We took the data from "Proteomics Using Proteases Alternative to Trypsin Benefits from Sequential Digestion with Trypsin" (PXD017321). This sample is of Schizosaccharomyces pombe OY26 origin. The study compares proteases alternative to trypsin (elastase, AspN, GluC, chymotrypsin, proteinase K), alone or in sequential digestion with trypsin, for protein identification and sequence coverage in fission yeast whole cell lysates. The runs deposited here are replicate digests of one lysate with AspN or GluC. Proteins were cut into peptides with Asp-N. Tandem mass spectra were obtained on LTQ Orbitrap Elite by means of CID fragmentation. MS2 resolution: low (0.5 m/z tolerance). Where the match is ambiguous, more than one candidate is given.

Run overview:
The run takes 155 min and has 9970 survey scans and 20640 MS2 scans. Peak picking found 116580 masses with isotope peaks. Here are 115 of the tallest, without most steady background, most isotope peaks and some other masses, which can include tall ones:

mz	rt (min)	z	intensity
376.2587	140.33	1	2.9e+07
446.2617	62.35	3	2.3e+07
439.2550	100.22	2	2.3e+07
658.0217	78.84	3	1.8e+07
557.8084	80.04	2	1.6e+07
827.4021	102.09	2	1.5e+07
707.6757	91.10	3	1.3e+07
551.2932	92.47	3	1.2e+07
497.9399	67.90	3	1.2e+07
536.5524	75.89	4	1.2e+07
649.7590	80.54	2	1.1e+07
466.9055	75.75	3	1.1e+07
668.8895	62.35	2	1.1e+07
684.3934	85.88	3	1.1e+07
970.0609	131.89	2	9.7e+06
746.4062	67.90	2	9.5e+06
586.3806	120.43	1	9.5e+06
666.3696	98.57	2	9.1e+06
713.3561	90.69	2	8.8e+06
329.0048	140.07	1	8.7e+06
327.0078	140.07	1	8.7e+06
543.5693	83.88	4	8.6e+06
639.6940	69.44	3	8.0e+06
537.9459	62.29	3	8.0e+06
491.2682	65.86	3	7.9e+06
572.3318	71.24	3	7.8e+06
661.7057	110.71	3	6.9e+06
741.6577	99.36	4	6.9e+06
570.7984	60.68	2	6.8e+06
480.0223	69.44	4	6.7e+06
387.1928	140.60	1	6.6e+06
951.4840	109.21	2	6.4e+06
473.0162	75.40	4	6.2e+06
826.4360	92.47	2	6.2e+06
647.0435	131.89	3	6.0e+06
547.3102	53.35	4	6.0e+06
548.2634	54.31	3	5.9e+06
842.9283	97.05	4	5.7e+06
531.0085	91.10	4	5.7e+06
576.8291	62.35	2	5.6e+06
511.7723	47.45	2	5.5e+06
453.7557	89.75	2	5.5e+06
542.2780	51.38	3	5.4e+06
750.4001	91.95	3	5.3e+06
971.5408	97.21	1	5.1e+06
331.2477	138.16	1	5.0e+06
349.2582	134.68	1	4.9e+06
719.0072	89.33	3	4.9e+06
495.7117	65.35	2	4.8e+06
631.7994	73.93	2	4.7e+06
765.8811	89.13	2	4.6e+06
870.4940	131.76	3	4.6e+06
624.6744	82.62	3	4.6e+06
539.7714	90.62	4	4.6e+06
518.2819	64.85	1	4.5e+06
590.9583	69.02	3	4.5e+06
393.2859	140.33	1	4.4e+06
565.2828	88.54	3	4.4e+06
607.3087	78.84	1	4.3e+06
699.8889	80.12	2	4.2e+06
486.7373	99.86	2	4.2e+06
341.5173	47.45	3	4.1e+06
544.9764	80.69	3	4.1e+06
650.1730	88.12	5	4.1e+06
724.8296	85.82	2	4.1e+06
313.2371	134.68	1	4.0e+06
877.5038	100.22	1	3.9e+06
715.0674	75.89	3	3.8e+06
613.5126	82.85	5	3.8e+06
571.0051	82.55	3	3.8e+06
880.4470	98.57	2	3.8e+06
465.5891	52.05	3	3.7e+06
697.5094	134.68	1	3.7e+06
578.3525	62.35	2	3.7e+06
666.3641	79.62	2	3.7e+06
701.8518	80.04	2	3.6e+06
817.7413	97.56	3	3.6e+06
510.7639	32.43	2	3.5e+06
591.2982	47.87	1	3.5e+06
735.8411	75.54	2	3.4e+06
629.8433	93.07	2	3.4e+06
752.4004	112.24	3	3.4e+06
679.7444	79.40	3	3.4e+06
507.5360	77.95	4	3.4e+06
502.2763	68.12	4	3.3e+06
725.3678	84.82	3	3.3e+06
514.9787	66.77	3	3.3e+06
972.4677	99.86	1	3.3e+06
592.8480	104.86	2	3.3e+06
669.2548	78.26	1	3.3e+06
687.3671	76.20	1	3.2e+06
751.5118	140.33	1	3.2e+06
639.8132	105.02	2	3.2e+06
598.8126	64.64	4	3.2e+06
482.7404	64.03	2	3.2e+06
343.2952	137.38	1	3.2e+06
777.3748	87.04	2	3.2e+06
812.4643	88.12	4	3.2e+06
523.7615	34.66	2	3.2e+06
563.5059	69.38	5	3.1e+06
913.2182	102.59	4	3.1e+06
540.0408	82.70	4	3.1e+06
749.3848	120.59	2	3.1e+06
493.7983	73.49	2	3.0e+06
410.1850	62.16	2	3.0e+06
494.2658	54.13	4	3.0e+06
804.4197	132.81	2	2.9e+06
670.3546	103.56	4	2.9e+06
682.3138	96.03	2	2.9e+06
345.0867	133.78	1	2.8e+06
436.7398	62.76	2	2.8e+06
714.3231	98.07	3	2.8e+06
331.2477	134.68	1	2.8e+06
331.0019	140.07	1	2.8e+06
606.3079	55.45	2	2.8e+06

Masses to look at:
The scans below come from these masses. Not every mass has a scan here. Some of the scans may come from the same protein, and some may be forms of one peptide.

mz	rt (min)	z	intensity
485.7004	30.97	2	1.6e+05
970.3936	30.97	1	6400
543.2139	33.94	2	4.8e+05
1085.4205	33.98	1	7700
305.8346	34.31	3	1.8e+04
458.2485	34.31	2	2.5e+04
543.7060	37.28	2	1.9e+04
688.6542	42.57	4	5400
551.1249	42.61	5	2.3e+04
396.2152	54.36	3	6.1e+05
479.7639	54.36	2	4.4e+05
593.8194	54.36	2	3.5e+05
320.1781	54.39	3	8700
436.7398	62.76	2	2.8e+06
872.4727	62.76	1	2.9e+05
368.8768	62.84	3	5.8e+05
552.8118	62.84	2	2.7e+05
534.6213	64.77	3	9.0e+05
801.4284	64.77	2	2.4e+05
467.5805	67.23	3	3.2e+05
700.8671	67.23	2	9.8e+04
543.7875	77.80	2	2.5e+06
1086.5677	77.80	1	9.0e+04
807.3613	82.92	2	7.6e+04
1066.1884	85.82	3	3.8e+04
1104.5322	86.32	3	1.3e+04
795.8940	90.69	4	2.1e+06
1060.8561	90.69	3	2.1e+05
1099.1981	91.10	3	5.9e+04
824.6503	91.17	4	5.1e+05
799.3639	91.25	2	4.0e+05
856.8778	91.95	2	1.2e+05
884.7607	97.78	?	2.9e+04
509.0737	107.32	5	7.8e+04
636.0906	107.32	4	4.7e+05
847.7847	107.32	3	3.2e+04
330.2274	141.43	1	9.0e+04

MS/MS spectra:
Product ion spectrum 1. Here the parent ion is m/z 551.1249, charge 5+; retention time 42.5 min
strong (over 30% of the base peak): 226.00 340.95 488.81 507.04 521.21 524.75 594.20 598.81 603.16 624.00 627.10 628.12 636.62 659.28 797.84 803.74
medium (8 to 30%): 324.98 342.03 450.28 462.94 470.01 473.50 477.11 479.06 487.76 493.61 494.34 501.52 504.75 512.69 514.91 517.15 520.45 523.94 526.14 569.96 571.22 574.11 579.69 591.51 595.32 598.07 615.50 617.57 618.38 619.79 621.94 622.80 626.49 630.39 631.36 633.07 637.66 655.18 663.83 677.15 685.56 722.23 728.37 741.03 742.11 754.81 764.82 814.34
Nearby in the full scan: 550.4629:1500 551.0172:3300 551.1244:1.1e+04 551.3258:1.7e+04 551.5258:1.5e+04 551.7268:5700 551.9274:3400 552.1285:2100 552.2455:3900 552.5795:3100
Putative peptide: DKNLKVRVNNNGKISSKKGVNLPKT, probability 90%
From: Pyruvate kinase (pyk1, Q10208)
Fragment assignments: b10 2+ = 591.51, y12 2+ = 636.62, b12 2+ = 677.15, y7 = 728.37, b13 2+ = 741.03, b14 2+ = 797.84

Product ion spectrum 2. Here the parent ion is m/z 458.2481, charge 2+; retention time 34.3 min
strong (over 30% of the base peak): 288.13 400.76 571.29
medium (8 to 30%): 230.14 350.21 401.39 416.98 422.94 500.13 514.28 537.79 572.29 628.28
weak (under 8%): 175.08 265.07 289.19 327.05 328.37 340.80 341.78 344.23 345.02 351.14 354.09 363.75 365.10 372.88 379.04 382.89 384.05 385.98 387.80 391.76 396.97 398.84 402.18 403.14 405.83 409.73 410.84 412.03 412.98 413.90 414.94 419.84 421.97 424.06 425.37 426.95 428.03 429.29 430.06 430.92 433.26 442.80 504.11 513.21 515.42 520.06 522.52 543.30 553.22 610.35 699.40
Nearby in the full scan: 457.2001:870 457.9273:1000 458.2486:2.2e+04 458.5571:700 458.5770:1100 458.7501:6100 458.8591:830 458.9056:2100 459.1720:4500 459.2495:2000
Putative peptide: DTKGPEIR, probability 99%
From: Pyruvate kinase (pyk1, Q10208)
Fragment assignments: y1 = 175.08, y2 = 288.13, b3-H2O = 327.05, y6 2+ = 350.21, y7 2+ = 400.76, y4 = 514.28, y4 isotope = 515.42, y5 = 571.29, y5 isotope = 572.29, b6-H2O = 610.35, b6 = 628.28, y6 = 699.40

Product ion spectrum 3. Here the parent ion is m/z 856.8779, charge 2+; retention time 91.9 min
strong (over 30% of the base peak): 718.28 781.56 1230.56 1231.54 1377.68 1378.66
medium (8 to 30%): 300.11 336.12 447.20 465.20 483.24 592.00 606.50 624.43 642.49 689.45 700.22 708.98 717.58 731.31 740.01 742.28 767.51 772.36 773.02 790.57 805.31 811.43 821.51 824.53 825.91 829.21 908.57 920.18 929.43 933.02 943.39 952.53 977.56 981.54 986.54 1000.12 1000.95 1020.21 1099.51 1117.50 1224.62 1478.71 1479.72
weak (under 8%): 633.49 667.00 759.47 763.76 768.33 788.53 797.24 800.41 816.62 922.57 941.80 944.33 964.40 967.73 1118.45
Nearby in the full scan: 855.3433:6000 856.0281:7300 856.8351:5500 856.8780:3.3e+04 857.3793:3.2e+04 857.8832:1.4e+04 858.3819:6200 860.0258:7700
Putative peptide: DYPISSGHEMIFTTD, probability 98%
From: Pyruvate kinase (pyk1, Q10208)
Fragment assignments: y3 = 336.12, y4-H2O = 465.20, y4 = 483.24, b12 2+ = 689.45, y13-H2O 2+ = 708.98, y13 2+ = 718.28, b13 2+ = 740.01, b14-H2O 2+ = 781.56, b14 2+ or y14-H2O 2+ = 790.57, b9 = 986.54, b10-H2O = 1099.51, b10 = 1117.50, b10 isotope = 1118.45, y11 = 1224.62, b11 = 1230.56, b11 isotope = 1231.54, b12 = 1377.68, b12 isotope = 1378.66, b13 = 1478.71, b13 isotope = 1479.72

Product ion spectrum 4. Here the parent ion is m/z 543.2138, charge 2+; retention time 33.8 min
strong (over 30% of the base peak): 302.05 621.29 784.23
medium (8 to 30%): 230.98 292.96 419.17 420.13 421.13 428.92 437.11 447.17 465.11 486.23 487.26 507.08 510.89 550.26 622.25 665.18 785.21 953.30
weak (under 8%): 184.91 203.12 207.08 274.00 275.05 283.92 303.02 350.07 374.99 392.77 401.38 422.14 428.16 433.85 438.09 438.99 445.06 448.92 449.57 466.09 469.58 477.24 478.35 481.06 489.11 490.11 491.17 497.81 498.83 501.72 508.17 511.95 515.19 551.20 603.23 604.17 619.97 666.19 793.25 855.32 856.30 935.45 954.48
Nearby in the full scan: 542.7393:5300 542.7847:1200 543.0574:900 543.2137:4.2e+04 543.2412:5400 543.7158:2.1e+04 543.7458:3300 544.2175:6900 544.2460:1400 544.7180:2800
Putative peptide: DDAYAEKC[+57.0215]N, probability 99%
From: Pyruvate kinase (pyk1, Q10208)
Fragment assignments: b2 = 230.98, a3 = 274.00, y2 = 292.96, b3 = 302.05, y7-H2O 2+ = 419.17, y3 = 421.13, y3 isotope = 422.14, y7 2+ = 428.16, a4 = 437.11, b4-H2O = 447.17, b4 = 465.11, b4 isotope = 466.09, y4 = 550.26, y4 isotope = 551.20, y5-H2O = 603.23, y5-NH3 = 604.17, y5 = 621.29, y5 isotope = 622.25, b6 = 665.18, b6 isotope = 666.19, y6 = 784.23, y6 isotope = 785.21, b7 = 793.25, y7 = 855.32, y7 isotope = 856.30, b8 = 953.30, b8 isotope = 954.48

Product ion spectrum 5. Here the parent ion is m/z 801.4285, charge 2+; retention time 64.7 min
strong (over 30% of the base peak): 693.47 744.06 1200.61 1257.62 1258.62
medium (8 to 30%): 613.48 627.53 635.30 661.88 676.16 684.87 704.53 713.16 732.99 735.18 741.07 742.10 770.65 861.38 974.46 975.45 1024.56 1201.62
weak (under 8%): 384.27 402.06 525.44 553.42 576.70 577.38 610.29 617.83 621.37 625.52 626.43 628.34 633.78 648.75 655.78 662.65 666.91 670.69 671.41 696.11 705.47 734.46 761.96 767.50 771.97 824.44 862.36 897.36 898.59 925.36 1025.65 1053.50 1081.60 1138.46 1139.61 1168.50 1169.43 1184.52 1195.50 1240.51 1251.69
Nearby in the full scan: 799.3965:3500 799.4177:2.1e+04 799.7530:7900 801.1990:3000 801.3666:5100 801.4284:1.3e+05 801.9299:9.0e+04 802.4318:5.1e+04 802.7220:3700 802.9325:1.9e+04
Against scan 2, this peptide measures about 686.36 Da heavier. Moved by the same mass, divided by the ion's charge: scan 2's y1 to 861.38 (y9 here), y2 to 974.46 (y10 here), y4 to 1200.61 (y12 here), y5 to 1257.62 (y13 here), y6 2+ to 693.47 (y14 2+ here).
Putative peptide: DTKGPEIRTGLTVGGT, probability 99%
From: Pyruvate kinase (pyk1, Q10208)
Fragment assignments: b4 = 402.06, b6-H2O = 610.29, b12 2+ = 635.30, y14 2+ = 693.47, a7 or b14 2+ = 713.16, b15 2+ = 742.10, y15 2+ = 744.06, y9 = 861.38, y9 isotope = 862.36, b8 = 897.36, y10 = 974.46, y10 isotope = 975.45, b11 = 1168.50, b11 isotope = 1169.43, y12 = 1200.61, y12 isotope = 1201.62, y13-NH3 = 1240.51, y13 = 1257.62, y13 isotope = 1258.62

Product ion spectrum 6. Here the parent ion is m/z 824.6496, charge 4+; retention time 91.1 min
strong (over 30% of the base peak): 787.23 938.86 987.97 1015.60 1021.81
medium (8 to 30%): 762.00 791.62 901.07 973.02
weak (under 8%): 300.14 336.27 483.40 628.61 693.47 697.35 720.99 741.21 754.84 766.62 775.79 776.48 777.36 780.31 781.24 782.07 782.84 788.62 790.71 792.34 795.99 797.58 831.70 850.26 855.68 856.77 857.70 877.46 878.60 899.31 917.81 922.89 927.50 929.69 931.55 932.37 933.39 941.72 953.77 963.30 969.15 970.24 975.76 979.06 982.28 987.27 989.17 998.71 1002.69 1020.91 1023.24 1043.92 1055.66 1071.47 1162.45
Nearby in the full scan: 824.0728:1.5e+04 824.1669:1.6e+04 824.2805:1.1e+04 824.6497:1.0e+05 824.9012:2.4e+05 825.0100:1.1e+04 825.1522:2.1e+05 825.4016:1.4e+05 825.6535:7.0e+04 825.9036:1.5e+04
Putative peptide: DTKGPEIRTGLTVGGTDYPISSGHEMIFTTD, probability 90%
From: Pyruvate kinase (pyk1, Q10208)
Fragment assignments: y3 = 336.27, b26 3+ = 901.07, b18 2+ = 931.55, b27 3+ = 938.86, b28 3+ = 987.97

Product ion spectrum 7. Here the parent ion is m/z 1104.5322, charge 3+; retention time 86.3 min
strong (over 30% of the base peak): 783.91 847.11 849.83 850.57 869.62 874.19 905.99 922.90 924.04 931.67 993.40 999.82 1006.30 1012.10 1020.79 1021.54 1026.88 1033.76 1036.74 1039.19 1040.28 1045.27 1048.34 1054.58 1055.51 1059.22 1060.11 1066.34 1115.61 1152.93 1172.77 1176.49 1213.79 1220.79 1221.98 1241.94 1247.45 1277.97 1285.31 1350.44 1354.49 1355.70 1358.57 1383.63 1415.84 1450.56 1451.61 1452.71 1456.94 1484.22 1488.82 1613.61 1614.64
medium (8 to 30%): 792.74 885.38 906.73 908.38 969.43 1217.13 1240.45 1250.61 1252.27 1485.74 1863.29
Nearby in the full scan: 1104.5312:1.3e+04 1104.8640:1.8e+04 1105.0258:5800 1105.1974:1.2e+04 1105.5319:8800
Putative peptide: DTKGPEIRTGLTVGGTDYPISSGHEM[+15.9949]IFTTD, probability 90%
From: Pyruvate kinase (pyk1, Q10208)
Fragment assignments: b16 2+ = 792.74, b17 2+ = 849.83, b18 2+ = 931.67, b20 2+ = 1036.74, y9 = 1066.34, b24 2+ = 1220.79, y11 = 1240.45, b25 2+ = 1285.31, b26 2+ = 1358.57, y13 = 1450.56, y13 isotope = 1451.61, y28 2+ = 1484.22, b28 2+ = 1488.82, y14 = 1613.61, y14 isotope = 1614.64

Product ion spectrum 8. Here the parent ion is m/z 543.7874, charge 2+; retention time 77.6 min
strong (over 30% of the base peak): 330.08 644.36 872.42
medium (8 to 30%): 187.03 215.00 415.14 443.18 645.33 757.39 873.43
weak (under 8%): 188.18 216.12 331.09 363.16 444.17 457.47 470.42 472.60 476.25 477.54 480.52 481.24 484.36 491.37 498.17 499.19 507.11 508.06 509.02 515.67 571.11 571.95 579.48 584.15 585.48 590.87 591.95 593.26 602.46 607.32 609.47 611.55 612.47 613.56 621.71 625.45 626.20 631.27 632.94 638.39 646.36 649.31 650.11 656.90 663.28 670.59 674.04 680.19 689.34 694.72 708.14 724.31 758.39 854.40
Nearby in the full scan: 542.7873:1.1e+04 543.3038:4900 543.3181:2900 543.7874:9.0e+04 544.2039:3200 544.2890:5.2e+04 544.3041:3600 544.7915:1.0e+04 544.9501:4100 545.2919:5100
Putative peptide: DVDLPALSEK, probability 99%
From: Pyruvate kinase (pyk1, Q10208)
Fragment assignments: a2 = 187.03, b2 = 215.00, b3 = 330.08, y3 = 363.16, a4 = 415.14, b4 = 443.18, b4 isotope = 444.17, y4 = 476.25, b6-H2O = 593.26, y6 = 644.36, y6 isotope = 645.33, b7 = 724.31, y7 = 757.39, y7 isotope = 758.39, y8-H2O = 854.40, y8 = 872.42, y8 isotope = 873.43

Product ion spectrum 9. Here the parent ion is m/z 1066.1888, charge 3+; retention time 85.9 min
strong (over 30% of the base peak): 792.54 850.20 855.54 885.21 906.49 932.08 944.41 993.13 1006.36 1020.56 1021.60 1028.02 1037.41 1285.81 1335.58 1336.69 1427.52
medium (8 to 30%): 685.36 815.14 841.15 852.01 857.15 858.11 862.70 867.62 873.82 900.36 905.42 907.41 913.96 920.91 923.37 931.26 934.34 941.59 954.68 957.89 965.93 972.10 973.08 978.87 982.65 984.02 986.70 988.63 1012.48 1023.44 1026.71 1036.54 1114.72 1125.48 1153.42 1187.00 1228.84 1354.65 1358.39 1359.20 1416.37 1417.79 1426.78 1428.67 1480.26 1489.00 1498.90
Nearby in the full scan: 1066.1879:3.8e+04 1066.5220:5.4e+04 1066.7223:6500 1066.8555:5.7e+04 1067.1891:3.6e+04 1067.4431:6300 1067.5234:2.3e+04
Against scan 7, the neutral mass is about 115.03 Da lighter. Shared peaks include scan 7's b16 2+, b17 2+, b20 2+ and b28 2+. Moved by the same mass, divided by the ion's charge: that scan's y11 to 1125.48 (y10 here), y13 to 1335.58 (y12 here), y28 2+ to 1426.78 (y27 2+ here).
Putative peptide: DTKGPEIRTGLTVGGTDYPISSGHEM[+15.9949]IFTT, probability 90%
From: Pyruvate kinase (pyk1, Q10208)
Fragment assignments: b16 2+ = 792.54, b17-H2O 2+ = 841.15, b17 2+ = 850.20, y15 2+ = 858.11, b28 3+ = 993.13, b20 2+ = 1036.54, b22-H2O 2+ = 1114.72, y10 = 1125.48, y23 2+ = 1228.84, y12 = 1335.58, y12 isotope = 1336.69, y27 2+ = 1426.78, b28 2+ = 1489.00

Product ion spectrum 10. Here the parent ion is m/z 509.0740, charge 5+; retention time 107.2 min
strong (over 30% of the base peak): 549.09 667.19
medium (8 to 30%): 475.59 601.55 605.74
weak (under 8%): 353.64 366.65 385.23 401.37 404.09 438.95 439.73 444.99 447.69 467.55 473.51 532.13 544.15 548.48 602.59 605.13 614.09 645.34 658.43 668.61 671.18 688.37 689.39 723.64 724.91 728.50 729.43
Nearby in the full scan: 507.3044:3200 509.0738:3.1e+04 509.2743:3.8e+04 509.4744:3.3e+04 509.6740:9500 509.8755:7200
Putative peptide: DLRFGVKNGVDMIFASFIRRAE, probability 90%
From: Pyruvate kinase (pyk1, Q10208)
Fragment assignments: y8 2+ = 475.59, y9 2+ = 549.09, b11 2+ = 601.55, y10 2+ = 605.74, b12 2+ = 667.19, b6 = 688.37, b6 isotope = 689.39, y12 2+ = 728.50

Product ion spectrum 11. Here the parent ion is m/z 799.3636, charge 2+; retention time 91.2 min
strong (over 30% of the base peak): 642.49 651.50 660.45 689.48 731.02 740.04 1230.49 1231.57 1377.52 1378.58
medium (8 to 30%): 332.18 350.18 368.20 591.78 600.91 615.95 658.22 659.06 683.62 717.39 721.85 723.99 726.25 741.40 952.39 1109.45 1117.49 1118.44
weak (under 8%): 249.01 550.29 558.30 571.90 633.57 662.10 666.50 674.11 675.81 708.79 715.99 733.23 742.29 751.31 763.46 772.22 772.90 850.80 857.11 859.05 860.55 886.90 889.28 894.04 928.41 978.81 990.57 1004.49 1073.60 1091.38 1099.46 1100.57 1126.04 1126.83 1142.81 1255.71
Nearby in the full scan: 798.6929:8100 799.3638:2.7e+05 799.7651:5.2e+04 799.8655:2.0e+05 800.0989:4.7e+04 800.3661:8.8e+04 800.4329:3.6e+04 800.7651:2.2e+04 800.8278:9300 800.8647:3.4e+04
Compared with scan 3, the neutral mass is about 115.03 Da lighter. Shared peaks include that scan's b10, b11, b12, b12 2+ and b13 2+. Moved by the same mass, divided by the ion's charge: that scan's y4 to 368.20 (y3 here), y11 to 1109.45 (y10 here), y13 2+ to 660.45 (y12 2+ here).
Putative peptide: DYPISSGHEMIFTT, probability 99%
From: Pyruvate kinase (pyk1, Q10208)
Fragment assignments: y3-H2O = 350.18, y3 = 368.20, b5-H2O = 558.30, b11 2+ = 615.95, y12-H2O 2+ = 651.50, y12 2+ = 660.45, b12 2+ = 689.48, b13 2+ = 740.04, y6 = 741.40, y6 isotope = 742.29, y9-H2O = 1004.49, y10-H2O = 1091.38, b10-H2O = 1099.46, b10-H2O isotope = 1100.57, y10 = 1109.45, b10 = 1117.49, b10 isotope = 1118.44, b11 = 1230.49, b11 isotope = 1231.57, b12 = 1377.52, b12 isotope = 1378.58

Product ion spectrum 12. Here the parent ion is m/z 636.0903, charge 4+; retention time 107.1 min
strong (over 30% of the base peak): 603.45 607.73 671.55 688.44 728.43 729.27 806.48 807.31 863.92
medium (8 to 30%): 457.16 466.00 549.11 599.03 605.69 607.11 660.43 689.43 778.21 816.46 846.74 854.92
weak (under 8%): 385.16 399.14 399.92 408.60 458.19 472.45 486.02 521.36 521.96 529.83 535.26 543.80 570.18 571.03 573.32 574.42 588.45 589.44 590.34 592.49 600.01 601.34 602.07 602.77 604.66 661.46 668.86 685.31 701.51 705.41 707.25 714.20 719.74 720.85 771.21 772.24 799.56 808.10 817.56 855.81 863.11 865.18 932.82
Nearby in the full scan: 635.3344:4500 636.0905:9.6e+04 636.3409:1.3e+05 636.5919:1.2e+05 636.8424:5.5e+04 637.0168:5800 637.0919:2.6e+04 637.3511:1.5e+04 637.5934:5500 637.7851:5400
Same neutral mass as scan 10, at another charge and at about the same time. Shared peaks include scan 10's b6, y9 2+, y10 2+ and y12 2+.
Putative peptide: DLRFGVKNGVDMIFASFIRRAE, probability 99%
From: Pyruvate kinase (pyk1, Q10208)
Fragment assignments: b3 = 385.16, b8 2+ = 466.00, y9 2+ = 549.11, b5 = 589.44, y10 2+ = 605.69, a6 = 660.43, b6 = 688.44, b6 isotope = 689.43, y12 2+ = 728.43, y13 2+ = 778.21, y14 2+ = 806.48, b7 = 816.46, b7 isotope = 817.56, y15-NH3 2+ or y15-H2O 2+ = 854.92, y15 2+ = 863.92

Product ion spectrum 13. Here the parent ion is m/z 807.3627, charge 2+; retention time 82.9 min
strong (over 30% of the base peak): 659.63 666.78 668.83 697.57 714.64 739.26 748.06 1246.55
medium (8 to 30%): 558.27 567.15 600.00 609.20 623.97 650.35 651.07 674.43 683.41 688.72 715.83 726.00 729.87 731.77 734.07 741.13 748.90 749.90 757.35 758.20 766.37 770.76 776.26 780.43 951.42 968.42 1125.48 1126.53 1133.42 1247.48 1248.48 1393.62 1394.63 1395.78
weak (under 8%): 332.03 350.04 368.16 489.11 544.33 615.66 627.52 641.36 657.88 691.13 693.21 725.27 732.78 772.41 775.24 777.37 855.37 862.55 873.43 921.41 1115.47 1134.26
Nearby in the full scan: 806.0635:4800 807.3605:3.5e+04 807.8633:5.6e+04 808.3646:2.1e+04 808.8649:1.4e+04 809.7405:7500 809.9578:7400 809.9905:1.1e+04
Compared with scan 11, the neutral mass is about 16.00 Da heavier. The peaks in common include that scan's y3. Shifted by that mass, divided by the ion's charge: that scan's b10 to 1133.42, b11 to 1246.55, b11 2+ to 623.97, b12 to 1393.62, b12 2+ to 697.57.
Putative peptide: DYPISSGHEM[+15.9949]IFTT, probability 98%
From: Pyruvate kinase (pyk1, Q10208)
Fragment assignments: y3-H2O = 350.04, y3 = 368.16, b4 = 489.11, b5-H2O = 558.27, b11 2+ = 623.97, b12 2+ = 697.57, y6-H2O or b13-H2O 2+ = 739.26, b13 2+ = 748.06, y13 2+ = 749.90, y6 = 757.35, y8 = 951.42, b9-H2O = 968.42, b10-H2O = 1115.47, y10 = 1125.48, y10 isotope = 1126.53, b10 = 1133.42, b10 isotope = 1134.26, b11 = 1246.55, b11 isotope = 1247.48, b12 = 1393.62, b12 isotope = 1394.63

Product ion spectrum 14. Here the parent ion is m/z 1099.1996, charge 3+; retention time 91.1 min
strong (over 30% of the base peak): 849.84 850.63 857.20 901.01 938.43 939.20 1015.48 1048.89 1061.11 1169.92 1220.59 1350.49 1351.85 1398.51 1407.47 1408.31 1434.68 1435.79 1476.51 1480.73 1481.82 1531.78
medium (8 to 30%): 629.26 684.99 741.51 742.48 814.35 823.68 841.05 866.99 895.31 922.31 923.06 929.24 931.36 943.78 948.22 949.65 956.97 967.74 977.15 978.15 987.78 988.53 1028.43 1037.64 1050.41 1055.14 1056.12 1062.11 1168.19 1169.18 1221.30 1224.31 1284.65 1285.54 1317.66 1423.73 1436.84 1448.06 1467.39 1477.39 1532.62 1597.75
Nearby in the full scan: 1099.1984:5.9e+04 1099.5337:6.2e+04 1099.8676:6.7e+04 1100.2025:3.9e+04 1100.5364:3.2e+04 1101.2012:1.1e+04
The same neutral mass as scan 6, in a different charge state and at about the same time. Shared peaks include scan 6's b18 2+, b26 3+ and b28 3+.
Putative peptide: DTKGPEIRTGLTVGGTDYPISSGHEMIFTTD, probability 99%
From: Pyruvate kinase (pyk1, Q10208)
Fragment assignments: b13 2+ = 684.99, b7 = 741.51, b24 3+ = 814.35, b17-H2O 2+ = 841.05, b17 2+ = 849.84, y15 2+ or b25 3+ = 857.20, b26 3+ = 901.01, b18 2+ = 931.36, b28 3+ = 987.78, y9 = 1050.41, y30 3+ = 1061.11, b24 2+ = 1220.59, y11 = 1224.31, b25 2+ = 1285.54, b26 2+ = 1350.49, b27 2+ = 1407.47, y13 = 1434.68, y27 2+ = 1448.06, y28-H2O 2+ = 1467.39, y28 2+ = 1476.51, b28 2+ = 1480.73, y14 = 1597.75

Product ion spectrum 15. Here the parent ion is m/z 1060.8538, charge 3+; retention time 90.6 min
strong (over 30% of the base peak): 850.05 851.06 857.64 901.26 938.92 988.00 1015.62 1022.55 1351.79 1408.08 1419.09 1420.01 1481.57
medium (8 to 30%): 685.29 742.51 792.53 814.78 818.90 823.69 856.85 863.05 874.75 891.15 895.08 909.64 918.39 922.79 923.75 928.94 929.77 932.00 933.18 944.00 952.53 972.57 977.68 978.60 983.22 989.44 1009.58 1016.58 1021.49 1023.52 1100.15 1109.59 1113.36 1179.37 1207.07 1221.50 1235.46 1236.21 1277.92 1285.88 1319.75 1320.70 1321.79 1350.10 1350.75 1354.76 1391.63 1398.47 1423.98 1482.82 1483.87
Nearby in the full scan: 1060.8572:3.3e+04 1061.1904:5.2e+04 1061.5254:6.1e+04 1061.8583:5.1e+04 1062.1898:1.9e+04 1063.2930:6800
Against scan 9, this peptide measures about 16.00 Da lighter. Shared peaks include that scan's b16 2+. Shifted by that mass, divided by the ion's charge: scan 9's y10 to 1109.59, y12 to 1319.75, y27 2+ to 1419.09.
Putative peptide: DTKGPEIRTGLTVGGTDYPISSGHEMIFTT, probability 90%
From: Pyruvate kinase (pyk1, Q10208)
Fragment assignments: b16 2+ = 792.53, y15 2+ or b17 2+ = 850.05, b26 3+ = 901.26, b27 3+ = 938.92, y9 = 1022.55, y9 isotope = 1023.52, y10 = 1109.59, y12 = 1319.75, y12 isotope = 1320.70, b26 2+ or b13-H2O = 1350.75, b13-NH3 = 1351.79, y27 2+ = 1419.09, y13 or b15 = 1482.82

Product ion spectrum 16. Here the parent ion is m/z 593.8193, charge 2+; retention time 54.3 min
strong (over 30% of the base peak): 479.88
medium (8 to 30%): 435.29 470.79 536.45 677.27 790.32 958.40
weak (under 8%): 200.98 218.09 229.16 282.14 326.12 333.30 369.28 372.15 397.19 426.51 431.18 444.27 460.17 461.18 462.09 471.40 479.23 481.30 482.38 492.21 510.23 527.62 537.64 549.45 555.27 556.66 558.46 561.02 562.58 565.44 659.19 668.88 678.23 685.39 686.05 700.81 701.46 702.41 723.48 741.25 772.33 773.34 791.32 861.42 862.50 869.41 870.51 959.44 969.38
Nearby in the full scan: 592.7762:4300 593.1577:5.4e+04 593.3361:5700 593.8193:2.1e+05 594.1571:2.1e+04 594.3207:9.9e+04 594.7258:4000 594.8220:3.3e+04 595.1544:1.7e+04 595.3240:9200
Putative peptide: DLPALSEKDKA, probability 99%
From: Pyruvate kinase (pyk1, Q10208)
Fragment assignments: b2 = 229.16, b4 = 397.19, y4-NH3 = 444.27, y4 = 461.18, y4 isotope = 462.09, y9-H2O 2+ = 470.79, y9 2+ = 479.88, b5-H2O = 492.21, b5 = 510.23, y10 2+ = 536.45, y6 = 677.27, y6 isotope = 678.23, y7-H2O = 772.33, y7 = 790.32, y7 isotope = 791.32, y8 = 861.42, y8 isotope = 862.50, y9 = 958.40, y9 isotope = 959.44

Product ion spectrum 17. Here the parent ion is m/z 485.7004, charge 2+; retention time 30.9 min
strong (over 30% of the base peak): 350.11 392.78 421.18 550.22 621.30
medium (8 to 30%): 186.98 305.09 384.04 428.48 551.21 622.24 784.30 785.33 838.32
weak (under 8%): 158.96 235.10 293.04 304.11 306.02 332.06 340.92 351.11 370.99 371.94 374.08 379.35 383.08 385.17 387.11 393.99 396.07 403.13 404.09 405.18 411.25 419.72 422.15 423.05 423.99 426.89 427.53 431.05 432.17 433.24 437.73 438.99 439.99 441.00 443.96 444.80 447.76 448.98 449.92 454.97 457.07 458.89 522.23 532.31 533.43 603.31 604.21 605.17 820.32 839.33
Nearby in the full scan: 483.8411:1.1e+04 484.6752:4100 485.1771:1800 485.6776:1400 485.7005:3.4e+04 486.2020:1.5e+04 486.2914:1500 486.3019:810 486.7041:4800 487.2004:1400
Against scan 4, the neutral mass is about 115.03 Da lighter. Shared peaks include that scan's y2, y4, y5, y6 and y7 2+. Shifted by that mass: that scan's b3 to 186.98 (b2 here), b4 to 350.11 (b3 here), b8 to 838.32 (b7 here).
Putative peptide: DAYAEKC[+57.0215]N, probability 99%
From: Pyruvate kinase (pyk1, Q10208)
Fragment assignments: b2 = 186.98, y2 = 293.04, b3-H2O = 332.06, b3 = 350.11, b3 isotope = 351.11, y6 2+ = 392.78, y3 or b4 = 421.18, y7 2+ = 428.48, y4 = 550.22, y4 isotope = 551.21, y5-NH3 = 604.21, y5-NH3 isotope = 605.17, y5 = 621.30, y5 isotope = 622.24, y6 = 784.30, y6 isotope = 785.33, b7-H2O = 820.32, b7 = 838.32, b7 isotope = 839.33

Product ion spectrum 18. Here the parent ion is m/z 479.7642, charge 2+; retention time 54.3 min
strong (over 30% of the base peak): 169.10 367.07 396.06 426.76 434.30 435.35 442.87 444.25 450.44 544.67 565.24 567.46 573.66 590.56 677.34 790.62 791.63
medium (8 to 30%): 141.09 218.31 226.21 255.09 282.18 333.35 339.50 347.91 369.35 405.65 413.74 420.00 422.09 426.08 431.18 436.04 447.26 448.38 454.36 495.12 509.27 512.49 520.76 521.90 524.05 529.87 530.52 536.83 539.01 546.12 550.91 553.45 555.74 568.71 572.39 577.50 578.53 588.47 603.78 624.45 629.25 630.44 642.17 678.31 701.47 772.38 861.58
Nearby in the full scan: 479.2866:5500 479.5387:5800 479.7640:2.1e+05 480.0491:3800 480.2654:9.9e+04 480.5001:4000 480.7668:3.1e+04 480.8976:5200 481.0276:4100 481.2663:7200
Compared with scan 16, this peptide measures about 228.11 Da lighter. The two peak together, so the shorter may have broken off the longer in the ion source. Shared peaks include that scan's y6, y7 and y8. Moved by the same mass: scan 16's b4 to 169.10 (b2 here), b5 to 282.18 (b3 here).
Putative peptide: PALSEKDKA, probability 99%
From: Pyruvate kinase (pyk1, Q10208)
Fragment assignments: a2 = 141.09, b2 = 169.10, y2 = 218.31, b3 = 282.18, y3 = 333.35, y6 2+ = 339.50, b4 = 369.35, y7 2+ = 396.06, b8 2+ = 435.35, y5-H2O = 572.39, y5 = 590.56, y6 = 677.34, y6 isotope = 678.31, y7 = 790.62, y8 = 861.58

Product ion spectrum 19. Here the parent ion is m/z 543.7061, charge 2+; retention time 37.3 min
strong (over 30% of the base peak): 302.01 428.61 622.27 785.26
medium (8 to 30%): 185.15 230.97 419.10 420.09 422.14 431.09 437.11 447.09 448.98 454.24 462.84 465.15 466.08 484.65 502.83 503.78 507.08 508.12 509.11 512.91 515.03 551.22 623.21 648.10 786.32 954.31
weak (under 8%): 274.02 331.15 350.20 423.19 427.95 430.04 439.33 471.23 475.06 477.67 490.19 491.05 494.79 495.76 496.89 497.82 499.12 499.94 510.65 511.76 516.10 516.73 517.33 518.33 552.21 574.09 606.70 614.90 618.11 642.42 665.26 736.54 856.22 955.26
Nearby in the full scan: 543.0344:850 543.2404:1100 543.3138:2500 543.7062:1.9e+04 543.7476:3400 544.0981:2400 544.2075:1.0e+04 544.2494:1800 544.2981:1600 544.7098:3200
Against scan 4, the neutral mass is about 0.98 Da heavier. Shared peaks include scan 4's b2, b3, b4, b6 and y7 2+.
Putative peptide: DDAYAEKC[+57.0215]N[+0.9840], probability 99%
From: Pyruvate kinase (pyk1, Q10208)
Fragment assignments: b2 = 230.97, a3 = 274.02, b3 = 302.01, y3 = 422.14, y3 isotope = 423.19, y7 2+ = 428.61, a4 = 437.11, b4-H2O = 447.09, b4 = 465.15, b4 isotope = 466.08, y4 = 551.22, y4 isotope = 552.21, y5 = 622.27, y5 isotope = 623.21, b6 = 665.26, y6 = 785.26, y6 isotope = 786.32, y7 = 856.22, y8-NH3 = 954.31, y8-NH3 isotope = 955.26

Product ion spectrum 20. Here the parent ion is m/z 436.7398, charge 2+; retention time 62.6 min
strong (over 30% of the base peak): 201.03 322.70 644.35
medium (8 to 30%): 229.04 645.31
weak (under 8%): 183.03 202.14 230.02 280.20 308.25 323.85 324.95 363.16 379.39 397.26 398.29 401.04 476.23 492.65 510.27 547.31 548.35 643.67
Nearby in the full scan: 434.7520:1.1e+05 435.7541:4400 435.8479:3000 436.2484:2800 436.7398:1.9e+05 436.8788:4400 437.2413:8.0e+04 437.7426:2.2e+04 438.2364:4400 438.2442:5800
Against scan 8, the neutral mass is about 214.10 Da lighter. The peaks in common include that scan's y3, y4 and y6. Moved by the same mass: that scan's b4 to 229.04 (b2 here), b7 to 510.27 (b5 here).
Putative peptide: DLPALSEK, probability 99%
From: Pyruvate kinase (pyk1, Q10208)
Fragment assignments: a2 = 201.03, b2 = 229.04, y6 2+ = 322.70, y3 = 363.16, y4 = 476.23, b5 = 510.27, y5 = 547.31, y5 isotope = 548.35, y6 = 644.35, y6 isotope = 645.31

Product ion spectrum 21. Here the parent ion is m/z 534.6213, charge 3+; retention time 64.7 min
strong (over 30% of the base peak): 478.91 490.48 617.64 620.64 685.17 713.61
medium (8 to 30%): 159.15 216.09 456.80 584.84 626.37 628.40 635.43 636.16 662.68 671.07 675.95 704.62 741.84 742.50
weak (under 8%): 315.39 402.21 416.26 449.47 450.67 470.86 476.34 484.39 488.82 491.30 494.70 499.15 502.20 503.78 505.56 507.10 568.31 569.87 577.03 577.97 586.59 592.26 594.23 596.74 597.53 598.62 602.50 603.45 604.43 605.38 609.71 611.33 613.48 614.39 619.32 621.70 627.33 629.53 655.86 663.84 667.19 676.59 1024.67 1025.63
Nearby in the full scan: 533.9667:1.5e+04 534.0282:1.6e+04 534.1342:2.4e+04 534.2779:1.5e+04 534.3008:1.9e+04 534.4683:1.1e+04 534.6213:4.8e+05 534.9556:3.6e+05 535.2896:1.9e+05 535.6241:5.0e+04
The same neutral mass as scan 5, at another charge and at about the same time. Recurring here: that scan's b4, b12 2+ and b15 2+.
Putative peptide: DTKGPEIRTGLTVGGT, probability 99%
From: Pyruvate kinase (pyk1, Q10208)
Fragment assignments: y2-H2O = 159.15, y3-H2O = 216.09, b4 = 402.21, y5-H2O = 416.26, b8 2+ = 449.47, y10-H2O 2+ = 478.91, b5 = 499.15, b11 2+ = 584.84, y7 = 604.43, b6-NH3 = 611.33, b12-H2O 2+ = 626.37, b6 = 628.40, b12 2+ = 635.43, b13-H2O 2+ = 675.95, b13 2+ = 685.17, b14-H2O 2+ = 704.62, b14 2+ = 713.61, b15 2+ = 741.84

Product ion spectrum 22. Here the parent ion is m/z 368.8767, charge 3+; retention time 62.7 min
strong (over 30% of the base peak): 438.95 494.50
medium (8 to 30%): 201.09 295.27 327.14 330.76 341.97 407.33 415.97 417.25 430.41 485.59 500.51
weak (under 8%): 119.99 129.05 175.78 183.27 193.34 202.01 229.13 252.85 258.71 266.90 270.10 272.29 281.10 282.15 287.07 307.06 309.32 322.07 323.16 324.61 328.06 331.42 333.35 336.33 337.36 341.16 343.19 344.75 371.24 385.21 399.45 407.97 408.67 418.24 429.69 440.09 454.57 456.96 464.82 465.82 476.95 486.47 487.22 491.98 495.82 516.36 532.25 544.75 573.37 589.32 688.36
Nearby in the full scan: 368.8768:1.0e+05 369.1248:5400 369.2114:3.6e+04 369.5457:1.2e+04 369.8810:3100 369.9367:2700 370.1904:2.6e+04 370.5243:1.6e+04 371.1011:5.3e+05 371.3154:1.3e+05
Against scan 12, this peptide measures about 1436.72 Da lighter. Recurring here: that scan's b3, b5, b6 and b8 2+.
Putative peptide: DLRFGVKNGV, probability 99%
From: Pyruvate kinase (pyk1, Q10208)
Fragment assignments: a2 = 201.09, b2 = 229.13, y5 2+ = 258.71, b5 2+ = 295.27, y9 3+ = 330.76, b6 2+ = 344.75, b3 = 385.21, y4 = 417.25, y4 isotope = 418.24, y8-NH3 2+ = 430.41, y8 2+ = 438.95, b8 2+ = 465.82, b9 2+ = 494.50, y5 = 516.36, b4 = 532.25, y6 = 573.37, b5 = 589.32, b6 = 688.36

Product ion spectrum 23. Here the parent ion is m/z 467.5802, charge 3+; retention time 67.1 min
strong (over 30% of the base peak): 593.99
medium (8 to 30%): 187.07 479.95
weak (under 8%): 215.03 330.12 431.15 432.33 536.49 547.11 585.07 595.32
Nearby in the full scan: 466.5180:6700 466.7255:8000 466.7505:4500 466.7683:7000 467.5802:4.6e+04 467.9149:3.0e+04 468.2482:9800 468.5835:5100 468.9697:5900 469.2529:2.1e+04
Putative peptide: DVDLPALSEKDKA, probability 90%
From: Pyruvate kinase (pyk1, Q10208)
Fragment assignments: a2 = 187.07, b2 = 215.03, b3 = 330.12, y9 2+ = 479.95, y10 2+ = 536.49, y11-H2O 2+ = 585.07, y11 2+ = 593.99

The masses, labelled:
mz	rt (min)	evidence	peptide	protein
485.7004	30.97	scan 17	DAYAEKC[+57.0215]N	pyk1
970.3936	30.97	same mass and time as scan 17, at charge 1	DAYAEKC[+57.0215]N	pyk1
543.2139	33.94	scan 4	DDAYAEKC[+57.0215]N	pyk1
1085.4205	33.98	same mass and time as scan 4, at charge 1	DDAYAEKC[+57.0215]N	pyk1
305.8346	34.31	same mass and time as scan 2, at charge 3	DTKGPEIR	pyk1
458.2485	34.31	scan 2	DTKGPEIR	pyk1
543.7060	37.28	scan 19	DDAYAEKC[+57.0215]N[+0.9840]	pyk1
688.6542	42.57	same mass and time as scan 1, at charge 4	DKNLKVRVNNNGKISSKKGVNLPKT	pyk1
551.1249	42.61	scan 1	DKNLKVRVNNNGKISSKKGVNLPKT	pyk1
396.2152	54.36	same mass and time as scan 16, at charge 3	DLPALSEKDKA	pyk1
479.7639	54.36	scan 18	PALSEKDKA	pyk1
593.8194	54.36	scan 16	DLPALSEKDKA	pyk1
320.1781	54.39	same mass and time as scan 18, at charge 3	PALSEKDKA	pyk1
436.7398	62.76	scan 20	DLPALSEK	pyk1
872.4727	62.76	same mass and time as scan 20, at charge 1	DLPALSEK	pyk1
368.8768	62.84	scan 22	DLRFGVKNGV	pyk1
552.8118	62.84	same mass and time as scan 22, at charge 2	DLRFGVKNGV	pyk1
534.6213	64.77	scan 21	DTKGPEIRTGLTVGGT	pyk1
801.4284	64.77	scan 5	DTKGPEIRTGLTVGGT	pyk1
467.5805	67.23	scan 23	DVDLPALSEKDKA	pyk1
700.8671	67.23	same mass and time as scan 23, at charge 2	DVDLPALSEKDKA	pyk1
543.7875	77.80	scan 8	DVDLPALSEK	pyk1
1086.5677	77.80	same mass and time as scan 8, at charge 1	DVDLPALSEK	pyk1
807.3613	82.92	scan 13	DYPISSGHEM[+15.9949]IFTT	pyk1
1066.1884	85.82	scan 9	DTKGPEIRTGLTVGGTDYPISSGHEM[+15.9949]IFTT	pyk1
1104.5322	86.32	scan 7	DTKGPEIRTGLTVGGTDYPISSGHEM[+15.9949]IFTTD	pyk1
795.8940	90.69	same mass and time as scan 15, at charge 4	DTKGPEIRTGLTVGGTDYPISSGHEMIFTT	pyk1
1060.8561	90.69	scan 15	DTKGPEIRTGLTVGGTDYPISSGHEMIFTT	pyk1
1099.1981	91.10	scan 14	DTKGPEIRTGLTVGGTDYPISSGHEMIFTTD	pyk1
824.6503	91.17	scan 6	DTKGPEIRTGLTVGGTDYPISSGHEMIFTTD	pyk1
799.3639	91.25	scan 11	DYPISSGHEMIFTT	pyk1
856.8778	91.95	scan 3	DYPISSGHEMIFTTD	pyk1
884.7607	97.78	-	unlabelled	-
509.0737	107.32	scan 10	DLRFGVKNGVDMIFASFIRRAE	pyk1
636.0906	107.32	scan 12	DLRFGVKNGVDMIFASFIRRAE	pyk1
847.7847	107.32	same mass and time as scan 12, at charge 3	DLRFGVKNGVDMIFASFIRRAE	pyk1
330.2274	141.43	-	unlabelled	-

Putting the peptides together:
- Scans 1, 2, 3, 4, 5, 6, 7, 8, 9, 10, 11, 12, 13, 14, 15, 16, 17, 18, 19, 20, 21, 22 and 23: 16 peptides of Pyruvate kinase (pyk1, Q10208). These scans cover residues 91-129 and 167-226 of its 509 residues.